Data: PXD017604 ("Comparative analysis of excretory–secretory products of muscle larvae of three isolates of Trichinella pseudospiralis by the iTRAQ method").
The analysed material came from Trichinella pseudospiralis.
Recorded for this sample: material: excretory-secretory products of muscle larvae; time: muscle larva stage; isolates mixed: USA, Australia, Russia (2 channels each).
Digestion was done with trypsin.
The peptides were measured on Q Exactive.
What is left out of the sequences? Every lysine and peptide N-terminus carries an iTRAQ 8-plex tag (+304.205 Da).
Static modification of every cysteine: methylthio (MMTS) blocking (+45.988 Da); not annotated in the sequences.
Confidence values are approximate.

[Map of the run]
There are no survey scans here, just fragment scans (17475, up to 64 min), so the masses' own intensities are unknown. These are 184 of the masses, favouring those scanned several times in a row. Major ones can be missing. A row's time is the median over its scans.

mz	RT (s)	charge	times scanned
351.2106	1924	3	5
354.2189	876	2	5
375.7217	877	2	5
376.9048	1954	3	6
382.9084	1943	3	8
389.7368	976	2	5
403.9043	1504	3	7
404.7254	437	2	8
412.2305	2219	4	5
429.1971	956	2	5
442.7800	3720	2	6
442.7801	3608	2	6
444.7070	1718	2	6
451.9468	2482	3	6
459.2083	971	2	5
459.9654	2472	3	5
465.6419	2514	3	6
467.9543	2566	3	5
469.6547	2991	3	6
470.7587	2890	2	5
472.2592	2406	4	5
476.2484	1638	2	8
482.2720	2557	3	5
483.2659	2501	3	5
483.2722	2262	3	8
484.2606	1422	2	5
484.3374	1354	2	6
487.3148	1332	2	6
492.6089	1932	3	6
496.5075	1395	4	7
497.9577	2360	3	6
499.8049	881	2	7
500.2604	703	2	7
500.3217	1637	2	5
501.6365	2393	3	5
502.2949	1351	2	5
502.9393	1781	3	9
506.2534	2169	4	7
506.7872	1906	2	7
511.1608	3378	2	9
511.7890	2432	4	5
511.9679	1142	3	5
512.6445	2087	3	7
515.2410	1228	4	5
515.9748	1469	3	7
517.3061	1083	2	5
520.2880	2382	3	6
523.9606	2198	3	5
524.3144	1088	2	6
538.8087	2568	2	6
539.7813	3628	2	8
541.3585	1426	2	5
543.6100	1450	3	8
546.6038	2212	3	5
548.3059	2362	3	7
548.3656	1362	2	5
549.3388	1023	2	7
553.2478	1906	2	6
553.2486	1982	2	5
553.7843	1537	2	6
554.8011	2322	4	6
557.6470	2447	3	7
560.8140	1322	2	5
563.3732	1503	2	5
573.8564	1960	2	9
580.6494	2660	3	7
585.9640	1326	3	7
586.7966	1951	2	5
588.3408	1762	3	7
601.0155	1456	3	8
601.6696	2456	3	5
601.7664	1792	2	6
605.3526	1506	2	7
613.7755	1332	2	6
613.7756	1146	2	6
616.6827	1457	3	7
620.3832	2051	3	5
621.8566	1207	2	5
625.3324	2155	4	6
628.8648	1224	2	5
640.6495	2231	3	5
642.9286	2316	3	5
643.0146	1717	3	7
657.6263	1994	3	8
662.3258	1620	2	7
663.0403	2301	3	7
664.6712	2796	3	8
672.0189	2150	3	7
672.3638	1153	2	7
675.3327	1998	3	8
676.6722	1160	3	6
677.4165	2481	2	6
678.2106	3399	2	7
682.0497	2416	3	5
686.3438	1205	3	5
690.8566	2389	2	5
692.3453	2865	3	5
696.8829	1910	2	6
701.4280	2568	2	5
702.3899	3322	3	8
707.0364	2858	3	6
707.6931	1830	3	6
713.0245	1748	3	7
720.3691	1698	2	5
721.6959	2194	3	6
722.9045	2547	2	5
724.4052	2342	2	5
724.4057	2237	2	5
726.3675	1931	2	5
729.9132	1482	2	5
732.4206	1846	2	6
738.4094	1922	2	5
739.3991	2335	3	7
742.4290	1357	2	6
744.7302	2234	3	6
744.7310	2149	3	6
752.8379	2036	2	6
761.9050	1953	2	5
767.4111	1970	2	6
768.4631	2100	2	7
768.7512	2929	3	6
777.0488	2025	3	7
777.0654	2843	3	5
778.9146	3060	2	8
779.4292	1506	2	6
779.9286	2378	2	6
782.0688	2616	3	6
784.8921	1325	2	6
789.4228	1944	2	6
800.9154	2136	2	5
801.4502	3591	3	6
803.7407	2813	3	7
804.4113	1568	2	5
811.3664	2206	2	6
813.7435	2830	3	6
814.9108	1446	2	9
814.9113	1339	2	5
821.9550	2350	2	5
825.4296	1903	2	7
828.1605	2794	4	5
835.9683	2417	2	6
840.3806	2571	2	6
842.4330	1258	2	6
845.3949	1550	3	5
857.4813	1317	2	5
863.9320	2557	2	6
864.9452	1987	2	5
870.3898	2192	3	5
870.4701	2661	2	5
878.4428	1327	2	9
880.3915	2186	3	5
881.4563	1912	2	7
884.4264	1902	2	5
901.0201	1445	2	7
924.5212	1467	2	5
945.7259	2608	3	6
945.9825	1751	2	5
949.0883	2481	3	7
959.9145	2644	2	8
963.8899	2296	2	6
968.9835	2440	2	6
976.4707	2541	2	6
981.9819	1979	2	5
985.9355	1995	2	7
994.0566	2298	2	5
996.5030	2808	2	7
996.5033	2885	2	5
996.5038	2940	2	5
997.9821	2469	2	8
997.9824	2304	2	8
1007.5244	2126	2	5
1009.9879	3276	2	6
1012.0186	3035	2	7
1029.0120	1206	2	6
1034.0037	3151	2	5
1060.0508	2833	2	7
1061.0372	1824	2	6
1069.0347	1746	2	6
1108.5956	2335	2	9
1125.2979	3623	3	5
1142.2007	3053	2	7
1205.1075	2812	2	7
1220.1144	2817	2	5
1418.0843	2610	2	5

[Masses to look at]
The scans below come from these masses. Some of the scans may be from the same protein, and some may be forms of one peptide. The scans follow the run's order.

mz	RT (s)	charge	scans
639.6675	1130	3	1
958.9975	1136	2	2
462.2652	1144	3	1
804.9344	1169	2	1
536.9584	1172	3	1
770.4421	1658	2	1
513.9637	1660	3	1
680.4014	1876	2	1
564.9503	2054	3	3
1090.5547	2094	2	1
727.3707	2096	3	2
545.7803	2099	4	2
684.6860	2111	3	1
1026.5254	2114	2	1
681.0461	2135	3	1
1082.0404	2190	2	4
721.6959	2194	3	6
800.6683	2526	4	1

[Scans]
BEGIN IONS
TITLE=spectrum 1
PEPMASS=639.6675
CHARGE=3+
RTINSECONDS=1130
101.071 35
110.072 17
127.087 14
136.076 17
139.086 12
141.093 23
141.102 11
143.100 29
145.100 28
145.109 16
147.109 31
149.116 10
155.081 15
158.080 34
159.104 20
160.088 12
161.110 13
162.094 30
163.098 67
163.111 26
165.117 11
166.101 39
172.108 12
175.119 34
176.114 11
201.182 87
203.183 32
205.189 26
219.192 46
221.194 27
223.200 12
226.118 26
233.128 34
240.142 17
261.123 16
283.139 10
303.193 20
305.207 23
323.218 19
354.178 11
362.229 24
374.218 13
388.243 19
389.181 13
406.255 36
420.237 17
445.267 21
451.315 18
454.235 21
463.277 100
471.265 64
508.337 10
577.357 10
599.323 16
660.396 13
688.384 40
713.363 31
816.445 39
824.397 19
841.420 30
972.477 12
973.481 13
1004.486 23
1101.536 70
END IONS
Annotation: [(175.12, "y1 +R"), (374.22, "y3 +AQ"), (471.27, "y4 +P"), (599.32, "y5 +Q"), (713.36, "y6 +N"), (841.42, "y7 +Q"), (1004.49, "y8 +Y"), (1101.54, "y9 +P"), (406.26, "b1 +T"), (463.28, "b2 +G"), (688.38, "b4 +PQ"), (816.45, "b5 +Q"), (454.24, "y4-NH3"), (824.40, "y7-NH3"), (445.27, "b2-H2O"), (660.40, "a4"), (283.14, "GPQ internal"), (354.18, "PQQ internal"), (389.18, "QPY internal"), (101.07, "immonium Q"), (136.08, "immonium Y")]
Likeliest peptide: TGPQQPYQNQPAQR
Posterior probability: 99%
Source protein: Calponin-like protein OV9M (T4E_1162, A0A0V0Y997)

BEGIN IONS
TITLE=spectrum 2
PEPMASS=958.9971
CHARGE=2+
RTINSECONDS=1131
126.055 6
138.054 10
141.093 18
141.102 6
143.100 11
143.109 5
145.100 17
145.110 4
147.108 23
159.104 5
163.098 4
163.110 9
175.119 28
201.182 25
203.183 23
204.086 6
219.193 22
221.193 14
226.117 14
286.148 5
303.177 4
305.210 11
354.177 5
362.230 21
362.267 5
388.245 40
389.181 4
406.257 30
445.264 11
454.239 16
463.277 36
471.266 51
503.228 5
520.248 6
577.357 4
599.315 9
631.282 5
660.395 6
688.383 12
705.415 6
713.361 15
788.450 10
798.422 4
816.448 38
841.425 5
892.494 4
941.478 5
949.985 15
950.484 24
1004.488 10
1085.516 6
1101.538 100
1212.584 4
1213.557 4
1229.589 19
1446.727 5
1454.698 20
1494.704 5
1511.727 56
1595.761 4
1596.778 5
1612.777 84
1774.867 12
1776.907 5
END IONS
The same neutral mass as scan 1, in a different charge state and at about the same time. The peaks in common include that scan's b5, y1, y4, y5, y6, y7, y8 and y9.
Annotation: [(175.12, "y1 +R"), (303.18, "y2 +Q"), (471.27, "y4 +PA"), (599.32, "y5 +Q"), (713.36, "y6 +N"), (841.43, "y7 +Q"), (1004.49, "y8 +Y"), (1101.54, "y9 +P"), (1229.59, "y10 +Q"), (1454.70, "y12 +PQ"), (1511.73, "y13 +G"), (406.26, "b1 +T"), (463.28, "b2 +G"), (688.38, "b4 +PQ"), (816.45, "b5 +Q"), (1446.73, "b10"), (286.15, "y2-NH3"), (454.24, "y4-NH3"), (1212.58, "y10-NH3"), (1494.70, "y13-NH3"), (445.26, "b2-H2O"), (798.42, "b5-H2O"), (1596.78, "b12-H2O"), (660.40, "a4"), (788.45, "a5"), (949.99, "prec-H2O²⁺"), (950.48, "prec-NH3²⁺"), (226.12, "PQ internal"), (354.18, "PQQ internal"), (389.18, "QPY internal"), (631.28, "PYQNQ internal"), (305.21, "cleaved tag")]
Likeliest peptide: TGPQQPYQNQPAQR
Posterior probability: 99%
Source protein: Calponin-like protein OV9M (T4E_1162, A0A0V0Y997)

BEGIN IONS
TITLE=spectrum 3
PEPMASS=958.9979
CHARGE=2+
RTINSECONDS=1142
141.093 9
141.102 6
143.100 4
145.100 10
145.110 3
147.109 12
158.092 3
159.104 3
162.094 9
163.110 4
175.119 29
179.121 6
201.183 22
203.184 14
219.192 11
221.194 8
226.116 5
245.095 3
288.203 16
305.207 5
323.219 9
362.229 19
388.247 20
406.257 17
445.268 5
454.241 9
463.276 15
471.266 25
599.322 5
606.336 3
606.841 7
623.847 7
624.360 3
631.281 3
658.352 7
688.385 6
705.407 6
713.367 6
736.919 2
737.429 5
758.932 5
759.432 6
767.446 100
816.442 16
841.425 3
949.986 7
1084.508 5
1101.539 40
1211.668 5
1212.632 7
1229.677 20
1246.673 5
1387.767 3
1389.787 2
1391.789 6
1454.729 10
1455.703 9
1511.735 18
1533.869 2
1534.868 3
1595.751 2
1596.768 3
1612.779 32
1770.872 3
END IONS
The same neutral mass as scan 1, at another charge and at about the same time. Recurring here: scan 1's b4, b5, y1, y4, y5, y6, y7 and y9.
Annotation: [(175.12, "y1 +R"), (471.27, "y4 +PAQ"), (599.32, "y5 +Q"), (713.37, "y6 +N"), (841.43, "y7 +Q"), (1101.54, "y9 +PY"), (1454.73, "y12 +PQQ"), (1511.74, "y13 +G"), (406.26, "b1 +T"), (463.28, "b2 +G"), (688.39, "b4 +PQ"), (816.44, "b5 +Q"), (158.09, "y1-NH3"), (454.24, "y4-NH3"), (1084.51, "y9-NH3"), (445.27, "b2-H2O"), (949.99, "prec-H2O²⁺"), (631.28, "PYQNQ internal")]
Likeliest peptide: TGPQQPYQNQPAQR
Posterior probability: 99%
Source protein: Calponin-like protein OV9M (T4E_1162, A0A0V0Y997)

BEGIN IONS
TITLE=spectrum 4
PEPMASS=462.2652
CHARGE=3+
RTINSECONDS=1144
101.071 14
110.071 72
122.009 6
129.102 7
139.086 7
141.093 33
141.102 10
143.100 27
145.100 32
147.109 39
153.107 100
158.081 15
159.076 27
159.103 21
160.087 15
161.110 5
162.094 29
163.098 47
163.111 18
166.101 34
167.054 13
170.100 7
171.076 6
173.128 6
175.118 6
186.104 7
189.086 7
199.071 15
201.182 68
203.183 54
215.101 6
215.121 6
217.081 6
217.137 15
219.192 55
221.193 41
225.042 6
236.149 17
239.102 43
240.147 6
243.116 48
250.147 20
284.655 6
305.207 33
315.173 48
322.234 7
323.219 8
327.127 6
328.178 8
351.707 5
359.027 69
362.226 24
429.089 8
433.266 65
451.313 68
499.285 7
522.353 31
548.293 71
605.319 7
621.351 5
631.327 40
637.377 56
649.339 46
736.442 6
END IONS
Annotation: [(451.31, "y1 +K"), (522.35, "y2 +A"), (637.38, "y3 +D"), (736.44, "y4 +V"), (433.27, "b1 +Q"), (548.29, "b2 +D"), (649.34, "b3 +T"), (631.33, "b3-H2O"), (621.35, "a3"), (101.07, "immonium Q"), (305.21, "cleaved tag")]
Likeliest peptide: QDTVDAK
Posterior probability: 95%
Source protein: Carboxylesterase 1E (Ces1e, A0A0V1EVD8)

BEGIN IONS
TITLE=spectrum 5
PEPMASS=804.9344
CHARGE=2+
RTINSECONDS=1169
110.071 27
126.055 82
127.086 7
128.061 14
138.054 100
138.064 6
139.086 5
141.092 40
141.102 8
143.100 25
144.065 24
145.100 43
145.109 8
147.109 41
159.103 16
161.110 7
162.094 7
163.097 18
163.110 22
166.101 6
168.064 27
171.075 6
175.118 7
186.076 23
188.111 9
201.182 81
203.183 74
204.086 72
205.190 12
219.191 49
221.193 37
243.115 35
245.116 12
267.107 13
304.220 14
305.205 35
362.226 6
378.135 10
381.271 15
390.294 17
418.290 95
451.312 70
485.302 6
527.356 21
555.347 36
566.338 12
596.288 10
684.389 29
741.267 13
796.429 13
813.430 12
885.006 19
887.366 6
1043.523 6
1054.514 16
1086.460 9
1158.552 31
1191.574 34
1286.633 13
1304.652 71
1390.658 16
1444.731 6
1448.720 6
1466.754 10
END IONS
Annotation: [(451.31, "y1 +K"), (566.34, "y2 +D"), (796.43, "y4 +TE"), (1054.51, "y6 +EE"), (1191.57, "y7 +H"), (596.29, "y7²⁺"), (418.29, "b1 +L"), (555.35, "b2 +H"), (684.39, "b3 +E"), (813.43, "b4 +E"), (1043.52, "b6 +TE"), (1158.55, "b7 +D"), (390.29, "a1"), (527.36, "a2"), (110.07, "immonium H")]
Likeliest peptide: LHEETEDK
Posterior probability: 99%
Source protein: Carboxylesterase 1E (Ces1e, A0A0V1EVD8)

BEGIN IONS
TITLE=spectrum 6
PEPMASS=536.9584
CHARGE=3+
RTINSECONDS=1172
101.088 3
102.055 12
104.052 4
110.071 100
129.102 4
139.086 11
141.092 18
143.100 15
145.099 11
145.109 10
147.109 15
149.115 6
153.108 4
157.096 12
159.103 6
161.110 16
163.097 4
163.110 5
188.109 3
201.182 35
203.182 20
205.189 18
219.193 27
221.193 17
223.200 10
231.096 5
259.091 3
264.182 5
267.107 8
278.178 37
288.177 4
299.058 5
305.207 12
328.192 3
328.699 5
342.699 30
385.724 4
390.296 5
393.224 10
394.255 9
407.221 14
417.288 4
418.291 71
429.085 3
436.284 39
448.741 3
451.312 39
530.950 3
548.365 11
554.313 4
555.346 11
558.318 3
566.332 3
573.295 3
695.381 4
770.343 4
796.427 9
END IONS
Same neutral mass as scan 5, in a different charge state and at about the same time. Recurring here: that scan's b1, b2, y1, y2 and y4.
Annotation: [(451.31, "y1 +K"), (566.33, "y2 +D"), (695.38, "y3 +E"), (796.43, "y4 +T"), (418.29, "b1 +L"), (555.35, "b2 +H"), (278.18, "b2²⁺"), (342.70, "b3²⁺ +E"), (407.22, "b4²⁺ +E"), (448.74, "b5-H2O²⁺"), (390.30, "a1"), (530.95, "prec-H2O³⁺"), (231.10, "ET internal"), (259.09, "EE internal"), (267.11, "HE internal"), (102.06, "immonium E"), (110.07, "immonium H"), (305.21, "cleaved tag")]
Likeliest peptide: LHEETEDK
Posterior probability: 95%
Source protein: Carboxylesterase 1E (Ces1e, A0A0V1EVD8)

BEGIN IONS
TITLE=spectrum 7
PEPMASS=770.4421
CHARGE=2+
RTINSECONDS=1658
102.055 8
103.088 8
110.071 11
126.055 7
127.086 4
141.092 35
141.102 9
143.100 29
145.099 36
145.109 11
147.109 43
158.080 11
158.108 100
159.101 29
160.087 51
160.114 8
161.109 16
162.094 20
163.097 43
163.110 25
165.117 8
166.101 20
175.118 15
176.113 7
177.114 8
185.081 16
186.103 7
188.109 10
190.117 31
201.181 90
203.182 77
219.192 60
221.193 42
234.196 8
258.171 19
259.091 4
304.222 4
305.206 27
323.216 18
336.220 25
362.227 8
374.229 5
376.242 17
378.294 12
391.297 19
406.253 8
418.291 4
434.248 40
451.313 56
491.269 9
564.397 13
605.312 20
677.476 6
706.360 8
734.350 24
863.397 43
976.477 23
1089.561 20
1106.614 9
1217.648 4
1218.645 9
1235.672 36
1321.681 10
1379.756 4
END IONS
Annotation: [(451.31, "y1 +K"), (564.40, "y2 +L"), (677.48, "y3 +L"), (1106.61, "y7"), (434.25, "b1 +E"), (491.27, "b2 +G"), (605.31, "b3 +N"), (734.35, "b4 +E"), (863.40, "b5 +E"), (976.48, "b6 +L"), (1089.56, "b7 +L"), (406.25, "a1"), (706.36, "a4"), (102.06, "immonium E"), (305.21, "cleaved tag")]
Likeliest peptide: EGNEELLK
Posterior probability: 99%
Source protein: Carboxylesterase 1E (Ces1e, A0A0V1EVD8)

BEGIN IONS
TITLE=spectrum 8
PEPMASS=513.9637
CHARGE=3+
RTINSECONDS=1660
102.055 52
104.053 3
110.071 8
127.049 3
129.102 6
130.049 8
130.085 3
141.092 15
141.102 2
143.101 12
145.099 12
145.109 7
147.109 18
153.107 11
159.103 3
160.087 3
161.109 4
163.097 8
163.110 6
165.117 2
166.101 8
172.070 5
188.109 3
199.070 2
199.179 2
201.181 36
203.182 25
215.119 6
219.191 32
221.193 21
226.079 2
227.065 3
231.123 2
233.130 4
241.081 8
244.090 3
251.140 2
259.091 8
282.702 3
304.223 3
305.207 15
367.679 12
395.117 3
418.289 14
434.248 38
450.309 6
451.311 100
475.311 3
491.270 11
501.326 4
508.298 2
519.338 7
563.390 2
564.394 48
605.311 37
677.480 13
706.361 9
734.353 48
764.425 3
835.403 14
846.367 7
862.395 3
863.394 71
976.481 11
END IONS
Same neutral mass as scan 7, at another charge and at about the same time. The peaks in common include scan 7's b2, b3, b4, b5, b6, y1, y2 and y3.
Annotation: [(451.31, "y1 +K"), (564.39, "y2 +L"), (282.70, "y2²⁺"), (677.48, "y3 +L"), (434.25, "b1 +E"), (491.27, "b2 +G"), (605.31, "b3 +N"), (734.35, "b4 +E"), (863.39, "b5 +E"), (976.48, "b6 +L"), (846.37, "b5-NH3"), (706.36, "a4"), (835.40, "a5"), (172.07, "GN internal"), (226.08, "NE-H2O internal"), (241.08, "EE-H2O internal"), (244.09, "NE internal"), (259.09, "EE internal"), (102.06, "immonium E"), (305.21, "cleaved tag")]
Likeliest peptide: EGNEELLK
Posterior probability: 95%
Source protein: Carboxylesterase 1E (Ces1e, A0A0V1EVD8)

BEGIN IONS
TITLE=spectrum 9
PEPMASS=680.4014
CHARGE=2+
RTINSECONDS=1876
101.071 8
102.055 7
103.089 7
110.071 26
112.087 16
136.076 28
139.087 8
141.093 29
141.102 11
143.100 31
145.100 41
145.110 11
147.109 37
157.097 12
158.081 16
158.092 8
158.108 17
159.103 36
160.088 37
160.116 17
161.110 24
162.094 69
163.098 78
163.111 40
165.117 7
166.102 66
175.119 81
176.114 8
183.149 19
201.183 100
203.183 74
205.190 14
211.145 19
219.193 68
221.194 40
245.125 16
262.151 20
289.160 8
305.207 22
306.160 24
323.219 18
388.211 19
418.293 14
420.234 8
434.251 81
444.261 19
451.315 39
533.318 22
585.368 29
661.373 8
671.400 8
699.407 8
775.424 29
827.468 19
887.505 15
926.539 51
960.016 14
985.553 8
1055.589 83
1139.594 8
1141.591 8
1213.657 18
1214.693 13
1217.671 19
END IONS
Annotation: [(175.12, "y1 +R"), (262.15, "y2 +S"), (585.37, "y5 +PLI"), (699.41, "y6 +N"), (827.47, "y7 +Q"), (926.54, "y8 +V"), (434.25, "b1 +E"), (533.32, "b2 +V"), (661.37, "b3 +Q"), (775.42, "b4 +N"), (985.55, "b6 +PL"), (158.09, "y1-NH3"), (245.13, "y2-NH3"), (671.40, "prec-H2O²⁺"), (101.07, "immonium Q"), (102.06, "immonium E"), (112.09, "immonium R-NH3")]
Likeliest peptide: EVQNPLISR
Posterior probability: 90%
Source protein: Calponin-like protein OV9M (T4E_1162, A0A0V0Y997)

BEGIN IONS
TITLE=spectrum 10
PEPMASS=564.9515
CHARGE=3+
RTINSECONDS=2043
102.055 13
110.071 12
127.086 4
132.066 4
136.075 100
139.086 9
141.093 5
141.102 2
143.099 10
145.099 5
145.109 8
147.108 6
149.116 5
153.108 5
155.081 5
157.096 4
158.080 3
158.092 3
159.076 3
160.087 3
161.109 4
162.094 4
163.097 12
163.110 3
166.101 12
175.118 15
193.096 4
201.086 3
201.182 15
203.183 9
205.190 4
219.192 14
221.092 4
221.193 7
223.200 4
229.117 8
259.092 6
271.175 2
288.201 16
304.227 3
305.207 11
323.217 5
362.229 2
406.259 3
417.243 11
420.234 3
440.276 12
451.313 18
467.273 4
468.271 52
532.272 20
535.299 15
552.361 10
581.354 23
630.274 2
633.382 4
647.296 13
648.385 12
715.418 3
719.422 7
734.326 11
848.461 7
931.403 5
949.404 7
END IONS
Annotation: no assignments
Likeliest peptide: unknown

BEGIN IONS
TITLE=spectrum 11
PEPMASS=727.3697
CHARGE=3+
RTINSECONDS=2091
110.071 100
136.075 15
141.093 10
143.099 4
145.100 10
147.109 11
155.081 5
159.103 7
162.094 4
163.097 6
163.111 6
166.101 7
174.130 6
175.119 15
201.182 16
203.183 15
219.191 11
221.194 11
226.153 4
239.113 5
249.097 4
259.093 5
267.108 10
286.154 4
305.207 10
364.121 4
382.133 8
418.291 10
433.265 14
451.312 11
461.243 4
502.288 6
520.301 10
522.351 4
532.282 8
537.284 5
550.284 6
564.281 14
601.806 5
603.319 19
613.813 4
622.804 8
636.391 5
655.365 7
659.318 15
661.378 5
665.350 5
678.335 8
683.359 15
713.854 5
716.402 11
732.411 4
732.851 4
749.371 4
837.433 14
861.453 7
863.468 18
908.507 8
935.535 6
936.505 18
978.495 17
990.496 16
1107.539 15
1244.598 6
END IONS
Annotation: [(175.12, "y1 +R"), (461.24, "y4 +ASQ"), (532.28, "y5 +A"), (603.32, "y6 +A"), (716.40, "y7 +I"), (863.47, "y8 +F"), (978.50, "y9 +D"), (1107.54, "y10 +E"), (1244.60, "y11 +H"), (622.80, "y11²⁺"), (749.37, "y14²⁺ +PGV"), (433.27, "b1 +Q"), (520.30, "b2 +S"), (683.36, "b3 +Y"), (837.43, "b5 +PG"), (936.51, "b6 +V"), (537.28, "b7²⁺ +H"), (601.81, "b8²⁺ +E"), (659.32, "b9²⁺ +D"), (732.85, "b10²⁺ +F"), (502.29, "b2-H2O"), (665.35, "b3-H2O"), (655.37, "a3"), (908.51, "a6"), (155.08, "PG internal"), (239.11, "HE-CO internal"), (249.10, "HE-H2O internal"), (267.11, "HE internal"), (364.12, "HED-H2O internal"), (382.13, "HED internal"), (110.07, "immonium H"), (136.08, "immonium Y")]
Likeliest peptide: QSYPGVHEDFIAAASQR
Posterior probability: 99%
Source protein: Carboxylesterase 1E (Ces1e, A0A0V1EVD8)

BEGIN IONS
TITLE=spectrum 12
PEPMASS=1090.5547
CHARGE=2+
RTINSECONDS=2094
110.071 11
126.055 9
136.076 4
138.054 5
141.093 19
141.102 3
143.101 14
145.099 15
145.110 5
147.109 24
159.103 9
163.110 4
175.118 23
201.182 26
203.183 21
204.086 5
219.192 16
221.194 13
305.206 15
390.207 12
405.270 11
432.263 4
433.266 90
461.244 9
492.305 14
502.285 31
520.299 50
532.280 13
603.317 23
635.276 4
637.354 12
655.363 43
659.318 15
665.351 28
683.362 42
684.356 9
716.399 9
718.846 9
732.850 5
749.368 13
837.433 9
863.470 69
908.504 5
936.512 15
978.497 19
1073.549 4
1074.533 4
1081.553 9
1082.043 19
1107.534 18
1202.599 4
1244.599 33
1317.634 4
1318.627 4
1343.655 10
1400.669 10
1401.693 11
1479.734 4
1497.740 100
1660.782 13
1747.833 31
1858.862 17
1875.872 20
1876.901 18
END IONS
Same neutral mass as scan 11, at another charge and at about the same time. The peaks in common include that scan's y5, y6, y7, y8, y9, y10, y11 and y14²⁺.
Annotation: [(175.12, "y1 +R"), (390.21, "y3 +SQ"), (461.24, "y4 +A"), (532.28, "y5 +A"), (603.32, "y6 +A"), (716.40, "y7 +I"), (863.47, "y8 +F"), (978.50, "y9 +D"), (1107.53, "y10 +E"), (1244.60, "y11 +H"), (1343.66, "y12 +V"), (1400.67, "y13 +G"), (1497.74, "y14 +P"), (749.37, "y14²⁺"), (1660.78, "y15 +Y"), (1747.83, "y16 +S"), (433.27, "b1 +Q"), (520.30, "b2 +S"), (683.36, "b3 +Y"), (837.43, "b5 +PG"), (936.51, "b6 +V"), (1073.55, "b7 +H"), (1202.60, "b8 +E"), (1317.63, "b9 +D"), (659.32, "b9²⁺"), (732.85, "b10²⁺ +F"), (1479.73, "y14-H2O"), (502.29, "b2-H2O"), (665.35, "b3-H2O"), (405.27, "a1"), (492.31, "a2"), (655.36, "a3"), (908.50, "a6"), (1081.55, "prec-H2O²⁺"), (1082.04, "prec-NH3²⁺"), (635.28, "PGVHED internal"), (110.07, "immonium H"), (136.08, "immonium Y"), (1318.63, "b9+i")]
Likeliest peptide: QSYPGVHEDFIAAASQR
Posterior probability: 99%
Source protein: Carboxylesterase 1E (Ces1e, A0A0V1EVD8)

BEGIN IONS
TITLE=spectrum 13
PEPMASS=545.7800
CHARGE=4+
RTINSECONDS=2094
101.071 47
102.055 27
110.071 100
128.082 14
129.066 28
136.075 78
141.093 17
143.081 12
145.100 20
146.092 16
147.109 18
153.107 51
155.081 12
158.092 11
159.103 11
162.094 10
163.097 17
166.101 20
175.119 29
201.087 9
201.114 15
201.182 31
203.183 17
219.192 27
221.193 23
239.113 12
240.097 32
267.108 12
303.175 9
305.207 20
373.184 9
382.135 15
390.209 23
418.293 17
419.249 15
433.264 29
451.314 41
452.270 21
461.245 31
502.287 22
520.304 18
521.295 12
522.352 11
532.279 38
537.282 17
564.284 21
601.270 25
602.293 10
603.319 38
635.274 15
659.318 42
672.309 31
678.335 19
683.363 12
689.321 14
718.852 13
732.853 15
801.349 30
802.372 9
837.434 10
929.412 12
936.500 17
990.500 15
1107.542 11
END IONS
The same neutral mass as scan 11, in a different charge state and at about the same time. The peaks in common include scan 11's b7²⁺, b9²⁺, b10²⁺, y1, y4, y5, y6 and y10.
Annotation: [(175.12, "y1 +R"), (303.18, "y2 +Q"), (390.21, "y3 +S"), (461.25, "y4 +A"), (532.28, "y5 +A"), (603.32, "y6 +A"), (1107.54, "y10"), (433.26, "b1 +Q"), (520.30, "b2 +S"), (683.36, "b3 +Y"), (837.43, "b5 +PG"), (936.50, "b6 +V"), (537.28, "b7²⁺ +H"), (659.32, "b9²⁺ +ED"), (732.85, "b10²⁺ +F"), (158.09, "y1-NH3"), (373.18, "y3-NH3"), (502.29, "b2-H2O"), (382.14, "HED internal"), (635.27, "PGVHED internal"), (101.07, "immonium Q"), (102.06, "immonium E"), (110.07, "immonium H"), (136.08, "immonium Y")]
Likeliest peptide: QSYPGVHEDFIAAASQR
Posterior probability: 99%
Source protein: Carboxylesterase 1E (Ces1e, A0A0V1EVD8)

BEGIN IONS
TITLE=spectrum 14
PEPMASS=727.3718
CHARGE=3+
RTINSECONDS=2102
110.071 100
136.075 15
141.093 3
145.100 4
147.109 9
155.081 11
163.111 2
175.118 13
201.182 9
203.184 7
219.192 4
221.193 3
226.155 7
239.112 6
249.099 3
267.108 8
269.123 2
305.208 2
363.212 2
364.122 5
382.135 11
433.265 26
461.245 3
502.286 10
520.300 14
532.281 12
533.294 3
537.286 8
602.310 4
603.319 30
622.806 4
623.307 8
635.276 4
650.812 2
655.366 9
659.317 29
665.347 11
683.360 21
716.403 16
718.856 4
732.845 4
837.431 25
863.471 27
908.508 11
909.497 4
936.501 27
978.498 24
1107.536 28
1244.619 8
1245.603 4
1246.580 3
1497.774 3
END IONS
Same neutral mass as scan 12, in a different charge state and at about the same time. Shared peaks include scan 12's y1, y4, y5, y6, y7, y8, y9 and y10.
Annotation: [(175.12, "y1 +R"), (461.25, "y4 +ASQ"), (532.28, "y5 +A"), (603.32, "y6 +A"), (716.40, "y7 +I"), (863.47, "y8 +F"), (978.50, "y9 +D"), (1107.54, "y10 +E"), (622.81, "y11²⁺ +H"), (433.27, "b1 +Q"), (520.30, "b2 +S"), (683.36, "b3 +Y"), (837.43, "b5 +PG"), (936.50, "b6 +V"), (537.29, "b7²⁺ +H"), (659.32, "b9²⁺ +ED"), (732.85, "b10²⁺ +F"), (502.29, "b2-H2O"), (665.35, "b3-H2O"), (650.81, "b9-NH3²⁺"), (655.37, "a3"), (908.51, "a6"), (155.08, "PG internal"), (239.11, "HE-CO internal"), (249.10, "HE-H2O internal"), (267.11, "HE internal"), (364.12, "HED-H2O internal"), (382.14, "HED internal"), (635.28, "PGVHED internal"), (110.07, "immonium H"), (136.08, "immonium Y")]
Likeliest peptide: QSYPGVHEDFIAAASQR
Posterior probability: 99%
Source protein: Carboxylesterase 1E (Ces1e, A0A0V1EVD8)

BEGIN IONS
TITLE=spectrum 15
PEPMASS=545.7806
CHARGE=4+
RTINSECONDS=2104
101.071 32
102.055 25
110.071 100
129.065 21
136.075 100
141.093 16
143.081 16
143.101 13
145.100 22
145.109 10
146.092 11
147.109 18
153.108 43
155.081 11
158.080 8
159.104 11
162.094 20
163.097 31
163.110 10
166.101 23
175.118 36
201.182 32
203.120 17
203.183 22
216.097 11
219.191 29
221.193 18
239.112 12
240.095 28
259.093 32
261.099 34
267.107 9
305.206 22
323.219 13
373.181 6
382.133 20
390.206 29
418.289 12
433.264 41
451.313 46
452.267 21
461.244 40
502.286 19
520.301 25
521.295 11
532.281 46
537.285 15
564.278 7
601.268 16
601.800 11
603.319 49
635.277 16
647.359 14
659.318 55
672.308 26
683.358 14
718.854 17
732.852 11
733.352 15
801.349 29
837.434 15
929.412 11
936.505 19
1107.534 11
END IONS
Same neutral mass as scan 14, at another charge and at about the same time. Recurring here: that scan's b7²⁺, b9²⁺, b10²⁺, y1, y4, y5, y6 and y10.
Annotation: [(175.12, "y1 +R"), (390.21, "y3 +SQ"), (461.24, "y4 +A"), (532.28, "y5 +A"), (603.32, "y6 +A"), (1107.53, "y10"), (433.26, "b1 +Q"), (520.30, "b2 +S"), (683.36, "b3 +Y"), (837.43, "b5 +PG"), (936.51, "b6 +V"), (537.29, "b7²⁺ +H"), (601.80, "b8²⁺ +E"), (659.32, "b9²⁺ +D"), (732.85, "b10²⁺ +F"), (373.18, "y3-NH3"), (502.29, "b2-H2O"), (143.08, "AA internal"), (155.08, "PG internal"), (216.10, "SQ internal"), (239.11, "HE-CO internal"), (267.11, "HE internal"), (382.13, "HED internal"), (635.28, "PGVHED internal"), (101.07, "immonium Q"), (102.06, "immonium E"), (110.07, "immonium H"), (136.08, "immonium Y"), (733.35, "b10²⁺+i")]
Likeliest peptide: QSYPGVHEDFIAAASQR
Posterior probability: 99%
Source protein: Carboxylesterase 1E (Ces1e, A0A0V1EVD8)

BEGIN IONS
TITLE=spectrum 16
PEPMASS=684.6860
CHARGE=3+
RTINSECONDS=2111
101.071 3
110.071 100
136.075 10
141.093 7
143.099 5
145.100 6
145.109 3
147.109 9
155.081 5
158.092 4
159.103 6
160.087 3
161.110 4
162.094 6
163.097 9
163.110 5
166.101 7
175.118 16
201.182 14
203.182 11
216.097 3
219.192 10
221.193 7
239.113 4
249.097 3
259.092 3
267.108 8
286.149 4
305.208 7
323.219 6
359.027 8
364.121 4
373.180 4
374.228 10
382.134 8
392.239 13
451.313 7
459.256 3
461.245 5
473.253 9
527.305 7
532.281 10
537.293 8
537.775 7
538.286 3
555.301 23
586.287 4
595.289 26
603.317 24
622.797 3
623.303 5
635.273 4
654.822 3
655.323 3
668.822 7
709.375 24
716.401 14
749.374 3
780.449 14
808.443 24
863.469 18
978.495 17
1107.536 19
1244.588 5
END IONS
Against scan 11, the neutral mass is about 128.05 Da lighter. Recurring here: that scan's y6, y7, y8, y9, y10, y11, y11²⁺ and y14²⁺. Moved by the same mass, divided by the ion's charge: that scan's b3 to 555.30 (b2 here), b5 to 709.38 (b4 here), b6 to 808.44 (b5 here), b7²⁺ to 473.25 (b6²⁺ here), b8²⁺ to 537.78 (b7²⁺ here).
Annotation: [(175.12, "y1 +R"), (461.25, "y4 +ASQ"), (532.28, "y5 +A"), (603.32, "y6 +A"), (716.40, "y7 +I"), (863.47, "y8 +F"), (978.50, "y9 +D"), (1107.54, "y10 +E"), (1244.59, "y11 +H"), (622.80, "y11²⁺"), (749.37, "y14²⁺ +PGV"), (392.24, "b1 +S"), (555.30, "b2 +Y"), (709.38, "b4 +PG"), (808.44, "b5 +V"), (473.25, "b6²⁺ +H"), (537.78, "b7²⁺ +E"), (595.29, "b8²⁺ +D"), (668.82, "b9²⁺ +F"), (158.09, "y1-NH3"), (286.15, "y2-NH3"), (373.18, "y3-NH3"), (586.29, "y6-NH3"), (537.29, "b2-H2O"), (527.31, "a2"), (780.45, "a5"), (155.08, "PG internal"), (216.10, "SQ internal"), (239.11, "HE-CO internal"), (249.10, "HE-H2O internal"), (267.11, "HE internal"), (364.12, "HED-H2O internal"), (382.13, "HED internal"), (635.27, "PGVHED internal"), (101.07, "immonium Q"), (110.07, "immonium H"), (136.08, "immonium Y"), (305.21, "cleaved tag"), (623.30, "y11²⁺+i")]
Likeliest peptide: SYPGVHEDFIAAASQR
Posterior probability: 99%
Source protein: Carboxylesterase 1E (Ces1e, A0A0V1EVD8)

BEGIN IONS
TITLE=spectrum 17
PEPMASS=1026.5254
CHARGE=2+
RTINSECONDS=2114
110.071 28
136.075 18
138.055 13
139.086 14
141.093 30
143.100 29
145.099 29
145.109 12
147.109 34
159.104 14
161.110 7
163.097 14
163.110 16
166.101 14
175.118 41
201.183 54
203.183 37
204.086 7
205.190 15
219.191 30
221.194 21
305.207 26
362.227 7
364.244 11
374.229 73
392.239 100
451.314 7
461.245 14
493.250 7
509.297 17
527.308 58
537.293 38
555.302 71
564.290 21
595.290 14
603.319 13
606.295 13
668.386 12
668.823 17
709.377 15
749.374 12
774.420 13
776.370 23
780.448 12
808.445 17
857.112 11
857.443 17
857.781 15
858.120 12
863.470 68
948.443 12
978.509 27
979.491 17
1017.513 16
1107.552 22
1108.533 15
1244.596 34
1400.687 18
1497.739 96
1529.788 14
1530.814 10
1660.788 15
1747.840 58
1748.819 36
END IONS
The same neutral mass as scan 16, at another charge and at about the same time. The peaks in common include that scan's b8²⁺, b9²⁺, y1, y4, y6, y8, y11 and y14²⁺.
Annotation: [(175.12, "y1 +R"), (461.25, "y4 +ASQ"), (603.32, "y6 +AA"), (863.47, "y8 +FI"), (1244.60, "y11 +HED"), (1400.69, "y13 +GV"), (1497.74, "y14 +P"), (749.37, "y14²⁺"), (1660.79, "y15 +Y"), (392.24, "b1 +S"), (555.30, "b2 +Y"), (709.38, "b4 +PG"), (808.45, "b5 +V"), (595.29, "b8²⁺ +HED"), (668.82, "b9²⁺ +F"), (537.29, "b2-H2O"), (364.24, "a1"), (527.31, "a2"), (780.45, "a5"), (1017.51, "prec-H2O²⁺"), (110.07, "immonium H"), (136.08, "immonium Y")]
Likeliest peptide: SYPGVHEDFIAAASQR
Posterior probability: 99%
Source protein: Carboxylesterase 1E (Ces1e, A0A0V1EVD8)

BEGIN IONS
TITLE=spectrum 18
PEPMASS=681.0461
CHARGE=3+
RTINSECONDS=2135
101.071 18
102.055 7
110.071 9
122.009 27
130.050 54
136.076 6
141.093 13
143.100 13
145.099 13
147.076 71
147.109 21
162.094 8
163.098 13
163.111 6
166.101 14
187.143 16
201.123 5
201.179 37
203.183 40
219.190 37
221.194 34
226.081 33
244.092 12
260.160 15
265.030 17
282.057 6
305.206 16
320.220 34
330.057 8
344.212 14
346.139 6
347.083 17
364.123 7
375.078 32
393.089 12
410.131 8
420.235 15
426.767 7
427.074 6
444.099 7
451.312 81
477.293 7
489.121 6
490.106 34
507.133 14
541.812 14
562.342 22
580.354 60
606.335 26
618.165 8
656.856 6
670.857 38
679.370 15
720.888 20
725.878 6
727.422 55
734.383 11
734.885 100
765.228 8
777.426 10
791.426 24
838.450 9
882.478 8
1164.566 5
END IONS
Annotation: [(147.08, "y1 +Q"), (260.16, "y2 +L"), (420.24, "b1 +D"), (426.77, "b2²⁺ +K"), (477.29, "b3²⁺ +T"), (541.81, "b4²⁺ +E"), (606.34, "b5²⁺ +E"), (670.86, "b6²⁺ +E"), (734.89, "b7²⁺ +Q"), (791.43, "b8²⁺ +L"), (130.05, "y1-NH3"), (725.88, "b7-H2O²⁺"), (882.48, "b10-H2O²⁺"), (101.07, "immonium Q"), (102.06, "immonium E")]
Likeliest peptide: DKTEEEQLVTLQ
Posterior probability: 99%
Source protein: Carboxylesterase 1E (Ces1e, A0A0V1EVD8)

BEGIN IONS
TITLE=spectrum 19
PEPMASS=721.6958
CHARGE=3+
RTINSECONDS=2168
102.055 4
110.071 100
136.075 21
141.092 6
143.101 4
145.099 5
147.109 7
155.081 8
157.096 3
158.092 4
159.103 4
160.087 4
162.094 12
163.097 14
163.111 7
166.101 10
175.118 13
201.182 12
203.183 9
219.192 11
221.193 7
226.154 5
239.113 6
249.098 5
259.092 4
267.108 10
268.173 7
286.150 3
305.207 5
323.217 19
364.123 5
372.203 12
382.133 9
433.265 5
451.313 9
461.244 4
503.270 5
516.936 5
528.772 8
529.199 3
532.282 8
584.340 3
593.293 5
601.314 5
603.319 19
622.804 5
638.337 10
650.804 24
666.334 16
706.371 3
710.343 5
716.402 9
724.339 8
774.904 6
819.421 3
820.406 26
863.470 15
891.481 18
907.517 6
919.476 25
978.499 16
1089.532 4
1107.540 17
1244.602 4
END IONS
Against scan 11, the neutral mass is about 17.02 Da lighter. Recurring here: scan 11's y5, y6, y7, y8, y9, y10, y11 and y11²⁺. Moved by the same mass, divided by the ion's charge: scan 11's b2 to 503.27, b3 to 666.33, b5 to 820.41, b6 to 919.48, b7²⁺ to 528.77.
Annotation: [(175.12, "y1 +R"), (461.24, "y4 +ASQ"), (532.28, "y5 +A"), (603.32, "y6 +A"), (716.40, "y7 +I"), (863.47, "y8 +F"), (978.50, "y9 +D"), (1107.54, "y10 +E"), (1244.60, "y11 +H"), (622.80, "y11²⁺"), (503.27, "b2 +Q[Ammonia-loss]S"), (666.33, "b3 +Y"), (820.41, "b5 +PG"), (919.48, "b6 +V"), (528.77, "b7²⁺ +H"), (593.29, "b8²⁺ +E"), (650.80, "b9²⁺ +D"), (724.34, "b10²⁺ +F"), (158.09, "y1-NH3"), (286.15, "y2-NH3"), (372.20, "y3-H2O"), (1089.53, "y10-H2O"), (638.34, "a3"), (891.48, "a6"), (155.08, "PG internal"), (157.10, "GV internal"), (239.11, "HE-CO internal"), (249.10, "HE-H2O internal"), (267.11, "HE internal"), (364.12, "HED-H2O internal"), (382.13, "HED internal"), (529.20, "HEDF internal"), (102.06, "immonium E"), (110.07, "immonium H"), (136.08, "immonium Y")]
Likeliest peptide: Q[Ammonia-loss]SYPGVHEDFIAAASQR
Posterior probability: 55%
Lower-ranked matches: other [45%]
Source protein: Carboxylesterase 1E (Ces1e, A0A0V1EVD8), if the peptide is right

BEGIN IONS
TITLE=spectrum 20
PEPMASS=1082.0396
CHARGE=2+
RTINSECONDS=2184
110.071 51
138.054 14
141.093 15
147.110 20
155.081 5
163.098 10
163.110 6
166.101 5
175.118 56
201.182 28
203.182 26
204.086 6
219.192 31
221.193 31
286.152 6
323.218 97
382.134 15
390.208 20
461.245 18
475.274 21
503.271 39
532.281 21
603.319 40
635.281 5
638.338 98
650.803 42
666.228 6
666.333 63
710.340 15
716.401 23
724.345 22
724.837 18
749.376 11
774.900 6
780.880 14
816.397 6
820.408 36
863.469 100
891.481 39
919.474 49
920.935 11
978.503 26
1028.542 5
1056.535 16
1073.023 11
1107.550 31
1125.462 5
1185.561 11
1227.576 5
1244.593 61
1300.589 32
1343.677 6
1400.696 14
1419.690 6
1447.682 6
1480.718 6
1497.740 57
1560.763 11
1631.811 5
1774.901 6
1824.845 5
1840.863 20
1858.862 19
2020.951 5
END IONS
Compared with scan 11, this peptide measures about 17.02 Da lighter. Recurring here: that scan's y5, y6, y7, y8, y9, y10, y11 and y14²⁺. Moved by the same mass, divided by the ion's charge: that scan's b2 to 503.27, b3 to 666.33, b5 to 820.41, b6 to 919.47, b9²⁺ to 650.80.
Annotation: [(175.12, "y1 +R"), (390.21, "y3 +SQ"), (461.25, "y4 +A"), (532.28, "y5 +A"), (603.32, "y6 +A"), (716.40, "y7 +I"), (863.47, "y8 +F"), (978.50, "y9 +D"), (1107.55, "y10 +E"), (1244.59, "y11 +H"), (1343.68, "y12 +V"), (1400.70, "y13 +G"), (1497.74, "y14 +P"), (749.38, "y14²⁺"), (503.27, "b2 +Q[Ammonia-loss]S"), (666.33, "b3 +Y"), (820.41, "b5 +PG"), (919.47, "b6 +V"), (1056.54, "b7 +H"), (1185.56, "b8 +E"), (1300.59, "b9 +D"), (650.80, "b9²⁺"), (1447.68, "b10 +F"), (724.35, "b10²⁺"), (1560.76, "b11 +I"), (780.88, "b11²⁺"), (1631.81, "b12 +A"), (816.40, "b12²⁺"), (286.15, "y2-NH3"), (1227.58, "y11-NH3"), (1480.72, "y14-NH3"), (475.27, "a2"), (638.34, "a3"), (891.48, "a6"), (1028.54, "a7"), (1073.02, "prec-H2O²⁺"), (155.08, "PG internal"), (382.13, "HED internal"), (110.07, "immonium H")]
Likeliest peptide: Q[Ammonia-loss]SYPGVHEDFIAAASQR
Posterior probability: 70%
Lower-ranked matches: other [30%]
Source protein: Carboxylesterase 1E (Ces1e, A0A0V1EVD8), if the peptide is right

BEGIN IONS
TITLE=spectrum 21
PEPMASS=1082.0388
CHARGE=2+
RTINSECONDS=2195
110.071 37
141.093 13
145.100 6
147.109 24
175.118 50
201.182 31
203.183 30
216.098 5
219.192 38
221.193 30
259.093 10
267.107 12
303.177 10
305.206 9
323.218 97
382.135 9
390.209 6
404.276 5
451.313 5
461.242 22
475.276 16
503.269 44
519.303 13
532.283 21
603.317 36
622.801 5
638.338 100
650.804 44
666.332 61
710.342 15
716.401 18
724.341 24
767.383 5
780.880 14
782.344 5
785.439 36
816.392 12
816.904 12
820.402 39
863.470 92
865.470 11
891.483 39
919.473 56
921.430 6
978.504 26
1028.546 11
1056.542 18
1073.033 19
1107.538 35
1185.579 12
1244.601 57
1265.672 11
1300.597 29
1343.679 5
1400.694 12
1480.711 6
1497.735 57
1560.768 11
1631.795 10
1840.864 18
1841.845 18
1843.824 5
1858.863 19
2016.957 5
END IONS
Compared with scan 11, the neutral mass is about 17.02 Da lighter. The peaks in common include that scan's y5, y6, y7, y8, y9, y10, y11 and y11²⁺. Moved by the same mass, divided by the ion's charge: scan 11's b2 to 503.27, b3 to 666.33, b5 to 820.40, b6 to 919.47, b9²⁺ to 650.80.
Annotation: [(175.12, "y1 +R"), (303.18, "y2 +Q"), (390.21, "y3 +S"), (461.24, "y4 +A"), (532.28, "y5 +A"), (603.32, "y6 +A"), (716.40, "y7 +I"), (863.47, "y8 +F"), (978.50, "y9 +D"), (1107.54, "y10 +E"), (1244.60, "y11 +H"), (622.80, "y11²⁺"), (1343.68, "y12 +V"), (1400.69, "y13 +G"), (1497.74, "y14 +P"), (503.27, "b2 +Q[Ammonia-loss]S"), (666.33, "b3 +Y"), (820.40, "b5 +PG"), (919.47, "b6 +V"), (1056.54, "b7 +H"), (1185.58, "b8 +E"), (1300.60, "b9 +D"), (650.80, "b9²⁺"), (724.34, "b10²⁺ +F"), (1560.77, "b11 +I"), (780.88, "b11²⁺"), (1631.80, "b12 +A"), (816.39, "b12²⁺"), (1480.71, "y14-NH3"), (475.28, "a2"), (638.34, "a3"), (891.48, "a6"), (1028.55, "a7"), (1073.03, "prec-H2O²⁺"), (216.10, "SQ internal"), (267.11, "HE internal"), (382.14, "HED internal"), (110.07, "immonium H")]
Likeliest peptide: Q[Ammonia-loss]SYPGVHEDFIAAASQR
Posterior probability: 70%
Lower-ranked matches: other [30%]
Source protein: Carboxylesterase 1E (Ces1e, A0A0V1EVD8), if the peptide is right

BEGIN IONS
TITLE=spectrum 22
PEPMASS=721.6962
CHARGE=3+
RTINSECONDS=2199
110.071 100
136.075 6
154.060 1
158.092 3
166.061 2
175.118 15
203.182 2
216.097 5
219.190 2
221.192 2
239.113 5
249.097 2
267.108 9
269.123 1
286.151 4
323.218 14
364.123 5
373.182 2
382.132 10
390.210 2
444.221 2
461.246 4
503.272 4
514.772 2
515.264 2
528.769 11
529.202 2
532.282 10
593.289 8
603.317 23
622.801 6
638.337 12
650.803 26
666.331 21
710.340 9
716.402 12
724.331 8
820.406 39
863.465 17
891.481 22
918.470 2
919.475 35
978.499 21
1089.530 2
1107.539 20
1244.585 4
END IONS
Compared with scan 11, this peptide measures about 17.02 Da lighter. Recurring here: that scan's y5, y6, y7, y8, y9, y10, y11 and y11²⁺. Shifted by that mass, divided by the ion's charge: scan 11's b2 to 503.27, b3 to 666.33, b5 to 820.41, b6 to 919.48, b7²⁺ to 528.77.
Annotation: [(175.12, "y1 +R"), (390.21, "y3 +SQ"), (461.25, "y4 +A"), (532.28, "y5 +A"), (603.32, "y6 +A"), (716.40, "y7 +I"), (863.47, "y8 +F"), (978.50, "y9 +D"), (1107.54, "y10 +E"), (1244.59, "y11 +H"), (622.80, "y11²⁺"), (503.27, "b2 +Q[Ammonia-loss]S"), (666.33, "b3 +Y"), (820.41, "b5 +PG"), (919.48, "b6 +V"), (528.77, "b7²⁺ +H"), (593.29, "b8²⁺ +E"), (650.80, "b9²⁺ +D"), (724.33, "b10²⁺ +F"), (158.09, "y1-NH3"), (286.15, "y2-NH3"), (373.18, "y3-NH3"), (444.22, "y4-NH3"), (515.26, "y5-NH3"), (1089.53, "y10-H2O"), (638.34, "a3"), (891.48, "a6"), (216.10, "SQ internal"), (239.11, "HE-CO internal"), (249.10, "HE-H2O internal"), (267.11, "HE internal"), (364.12, "HED-H2O internal"), (382.13, "HED internal"), (529.20, "HEDF internal"), (110.07, "immonium H"), (136.08, "immonium Y")]
Likeliest peptide: Q[Ammonia-loss]SYPGVHEDFIAAASQR
Posterior probability: 75%
Lower-ranked matches: other [25%]
Source protein: Carboxylesterase 1E (Ces1e, A0A0V1EVD8), if the peptide is right

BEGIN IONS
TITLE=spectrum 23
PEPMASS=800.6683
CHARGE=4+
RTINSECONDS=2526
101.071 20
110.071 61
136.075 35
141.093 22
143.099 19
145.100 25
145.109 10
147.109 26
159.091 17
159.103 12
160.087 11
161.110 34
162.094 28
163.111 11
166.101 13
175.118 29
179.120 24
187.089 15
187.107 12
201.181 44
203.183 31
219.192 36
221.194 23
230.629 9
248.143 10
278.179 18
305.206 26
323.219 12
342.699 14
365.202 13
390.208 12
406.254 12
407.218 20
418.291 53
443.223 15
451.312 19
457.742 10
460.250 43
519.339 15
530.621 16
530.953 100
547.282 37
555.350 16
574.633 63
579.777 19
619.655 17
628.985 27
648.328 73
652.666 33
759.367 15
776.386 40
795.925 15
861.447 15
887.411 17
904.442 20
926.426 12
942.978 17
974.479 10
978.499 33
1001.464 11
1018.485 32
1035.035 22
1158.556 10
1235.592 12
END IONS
Against scan 5, the neutral mass is about 1590.79 Da heavier. Shared peaks include that scan's b1, b2 and b7.
Annotation: [(175.12, "y1 +R"), (460.25, "y4 +PST"), (230.63, "y4²⁺"), (547.28, "y5 +S"), (648.33, "y6 +T"), (776.39, "y7 +Q"), (904.44, "y8 +Q"), (1018.49, "y9 +N"), (418.29, "b1 +L"), (555.35, "b2 +H"), (278.18, "b2²⁺"), (342.70, "b3²⁺ +E"), (407.22, "b4²⁺ +E"), (457.74, "b5²⁺ +T"), (1158.56, "b7 +ED"), (579.78, "b7²⁺"), (795.93, "b8²⁺ +K"), (530.95, "b8³⁺"), (861.45, "b9²⁺ +M"), (574.63, "b9³⁺"), (942.98, "b10²⁺ +Y"), (628.99, "b10³⁺"), (978.50, "b11²⁺ +A"), (652.67, "b11³⁺"), (1035.04, "b12²⁺ +L"), (443.22, "y4-NH3"), (759.37, "y7-NH3"), (887.41, "y8-NH3"), (1001.46, "y9-NH3"), (101.07, "immonium Q"), (110.07, "immonium H"), (136.08, "immonium Y")]
Likeliest peptide: LHEETEDKMYALLNQQTSPSTR
Posterior probability: 99%
Source protein: Carboxylesterase 1E (Ces1e, A0A0V1EVD8)

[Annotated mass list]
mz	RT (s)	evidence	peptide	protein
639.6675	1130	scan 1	TGPQQPYQNQPAQR	Calponin-like protein OV9M (A0A0V0Y997)
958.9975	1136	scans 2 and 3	TGPQQPYQNQPAQR	Calponin-like protein OV9M (A0A0V0Y997)
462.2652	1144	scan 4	QDTVDAK	Ces1e
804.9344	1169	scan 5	LHEETEDK	Ces1e
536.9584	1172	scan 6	LHEETEDK	Ces1e
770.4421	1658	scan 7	EGNEELLK	Ces1e
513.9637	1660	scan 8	EGNEELLK	Ces1e
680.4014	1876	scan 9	EVQNPLISR	Calponin-like protein OV9M (A0A0V0Y997)
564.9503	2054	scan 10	not assigned	-
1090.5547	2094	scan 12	QSYPGVHEDFIAAASQR	Ces1e
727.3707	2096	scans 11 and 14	QSYPGVHEDFIAAASQR	Ces1e
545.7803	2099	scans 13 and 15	QSYPGVHEDFIAAASQR	Ces1e
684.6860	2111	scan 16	SYPGVHEDFIAAASQR	Ces1e
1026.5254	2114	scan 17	SYPGVHEDFIAAASQR	Ces1e
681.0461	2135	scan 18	DKTEEEQLVTLQ	Ces1e
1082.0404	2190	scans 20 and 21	Q[Ammonia-loss]SYPGVHEDFIAAASQR (uncertain)	Ces1e, if the peptide is right
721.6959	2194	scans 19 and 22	Q[Ammonia-loss]SYPGVHEDFIAAASQR (uncertain)	Ces1e, if the peptide is right
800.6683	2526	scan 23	LHEETEDKMYALLNQQTSPSTR	Ces1e

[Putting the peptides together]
- Scans 1, 2, 3 and 9: 2 peptides of Calponin-like protein OV9M (T4E_1162, A0A0V0Y997). These scans cover residues 69-82 and 357-365 of its 549 residues.
- Scans 4, 5, 6, 7, 8, 11, 12, 13, 14, 15, 16, 17, 18 and 23: 7 peptides of Carboxylesterase 1E (Ces1e, A0A0V1EVD8). These scans cover residues 40-51, 56-62, 72-79, 94-115 and 135-151 of its 823 residues. Scans 19, 20, 21 and 22 may belong here too.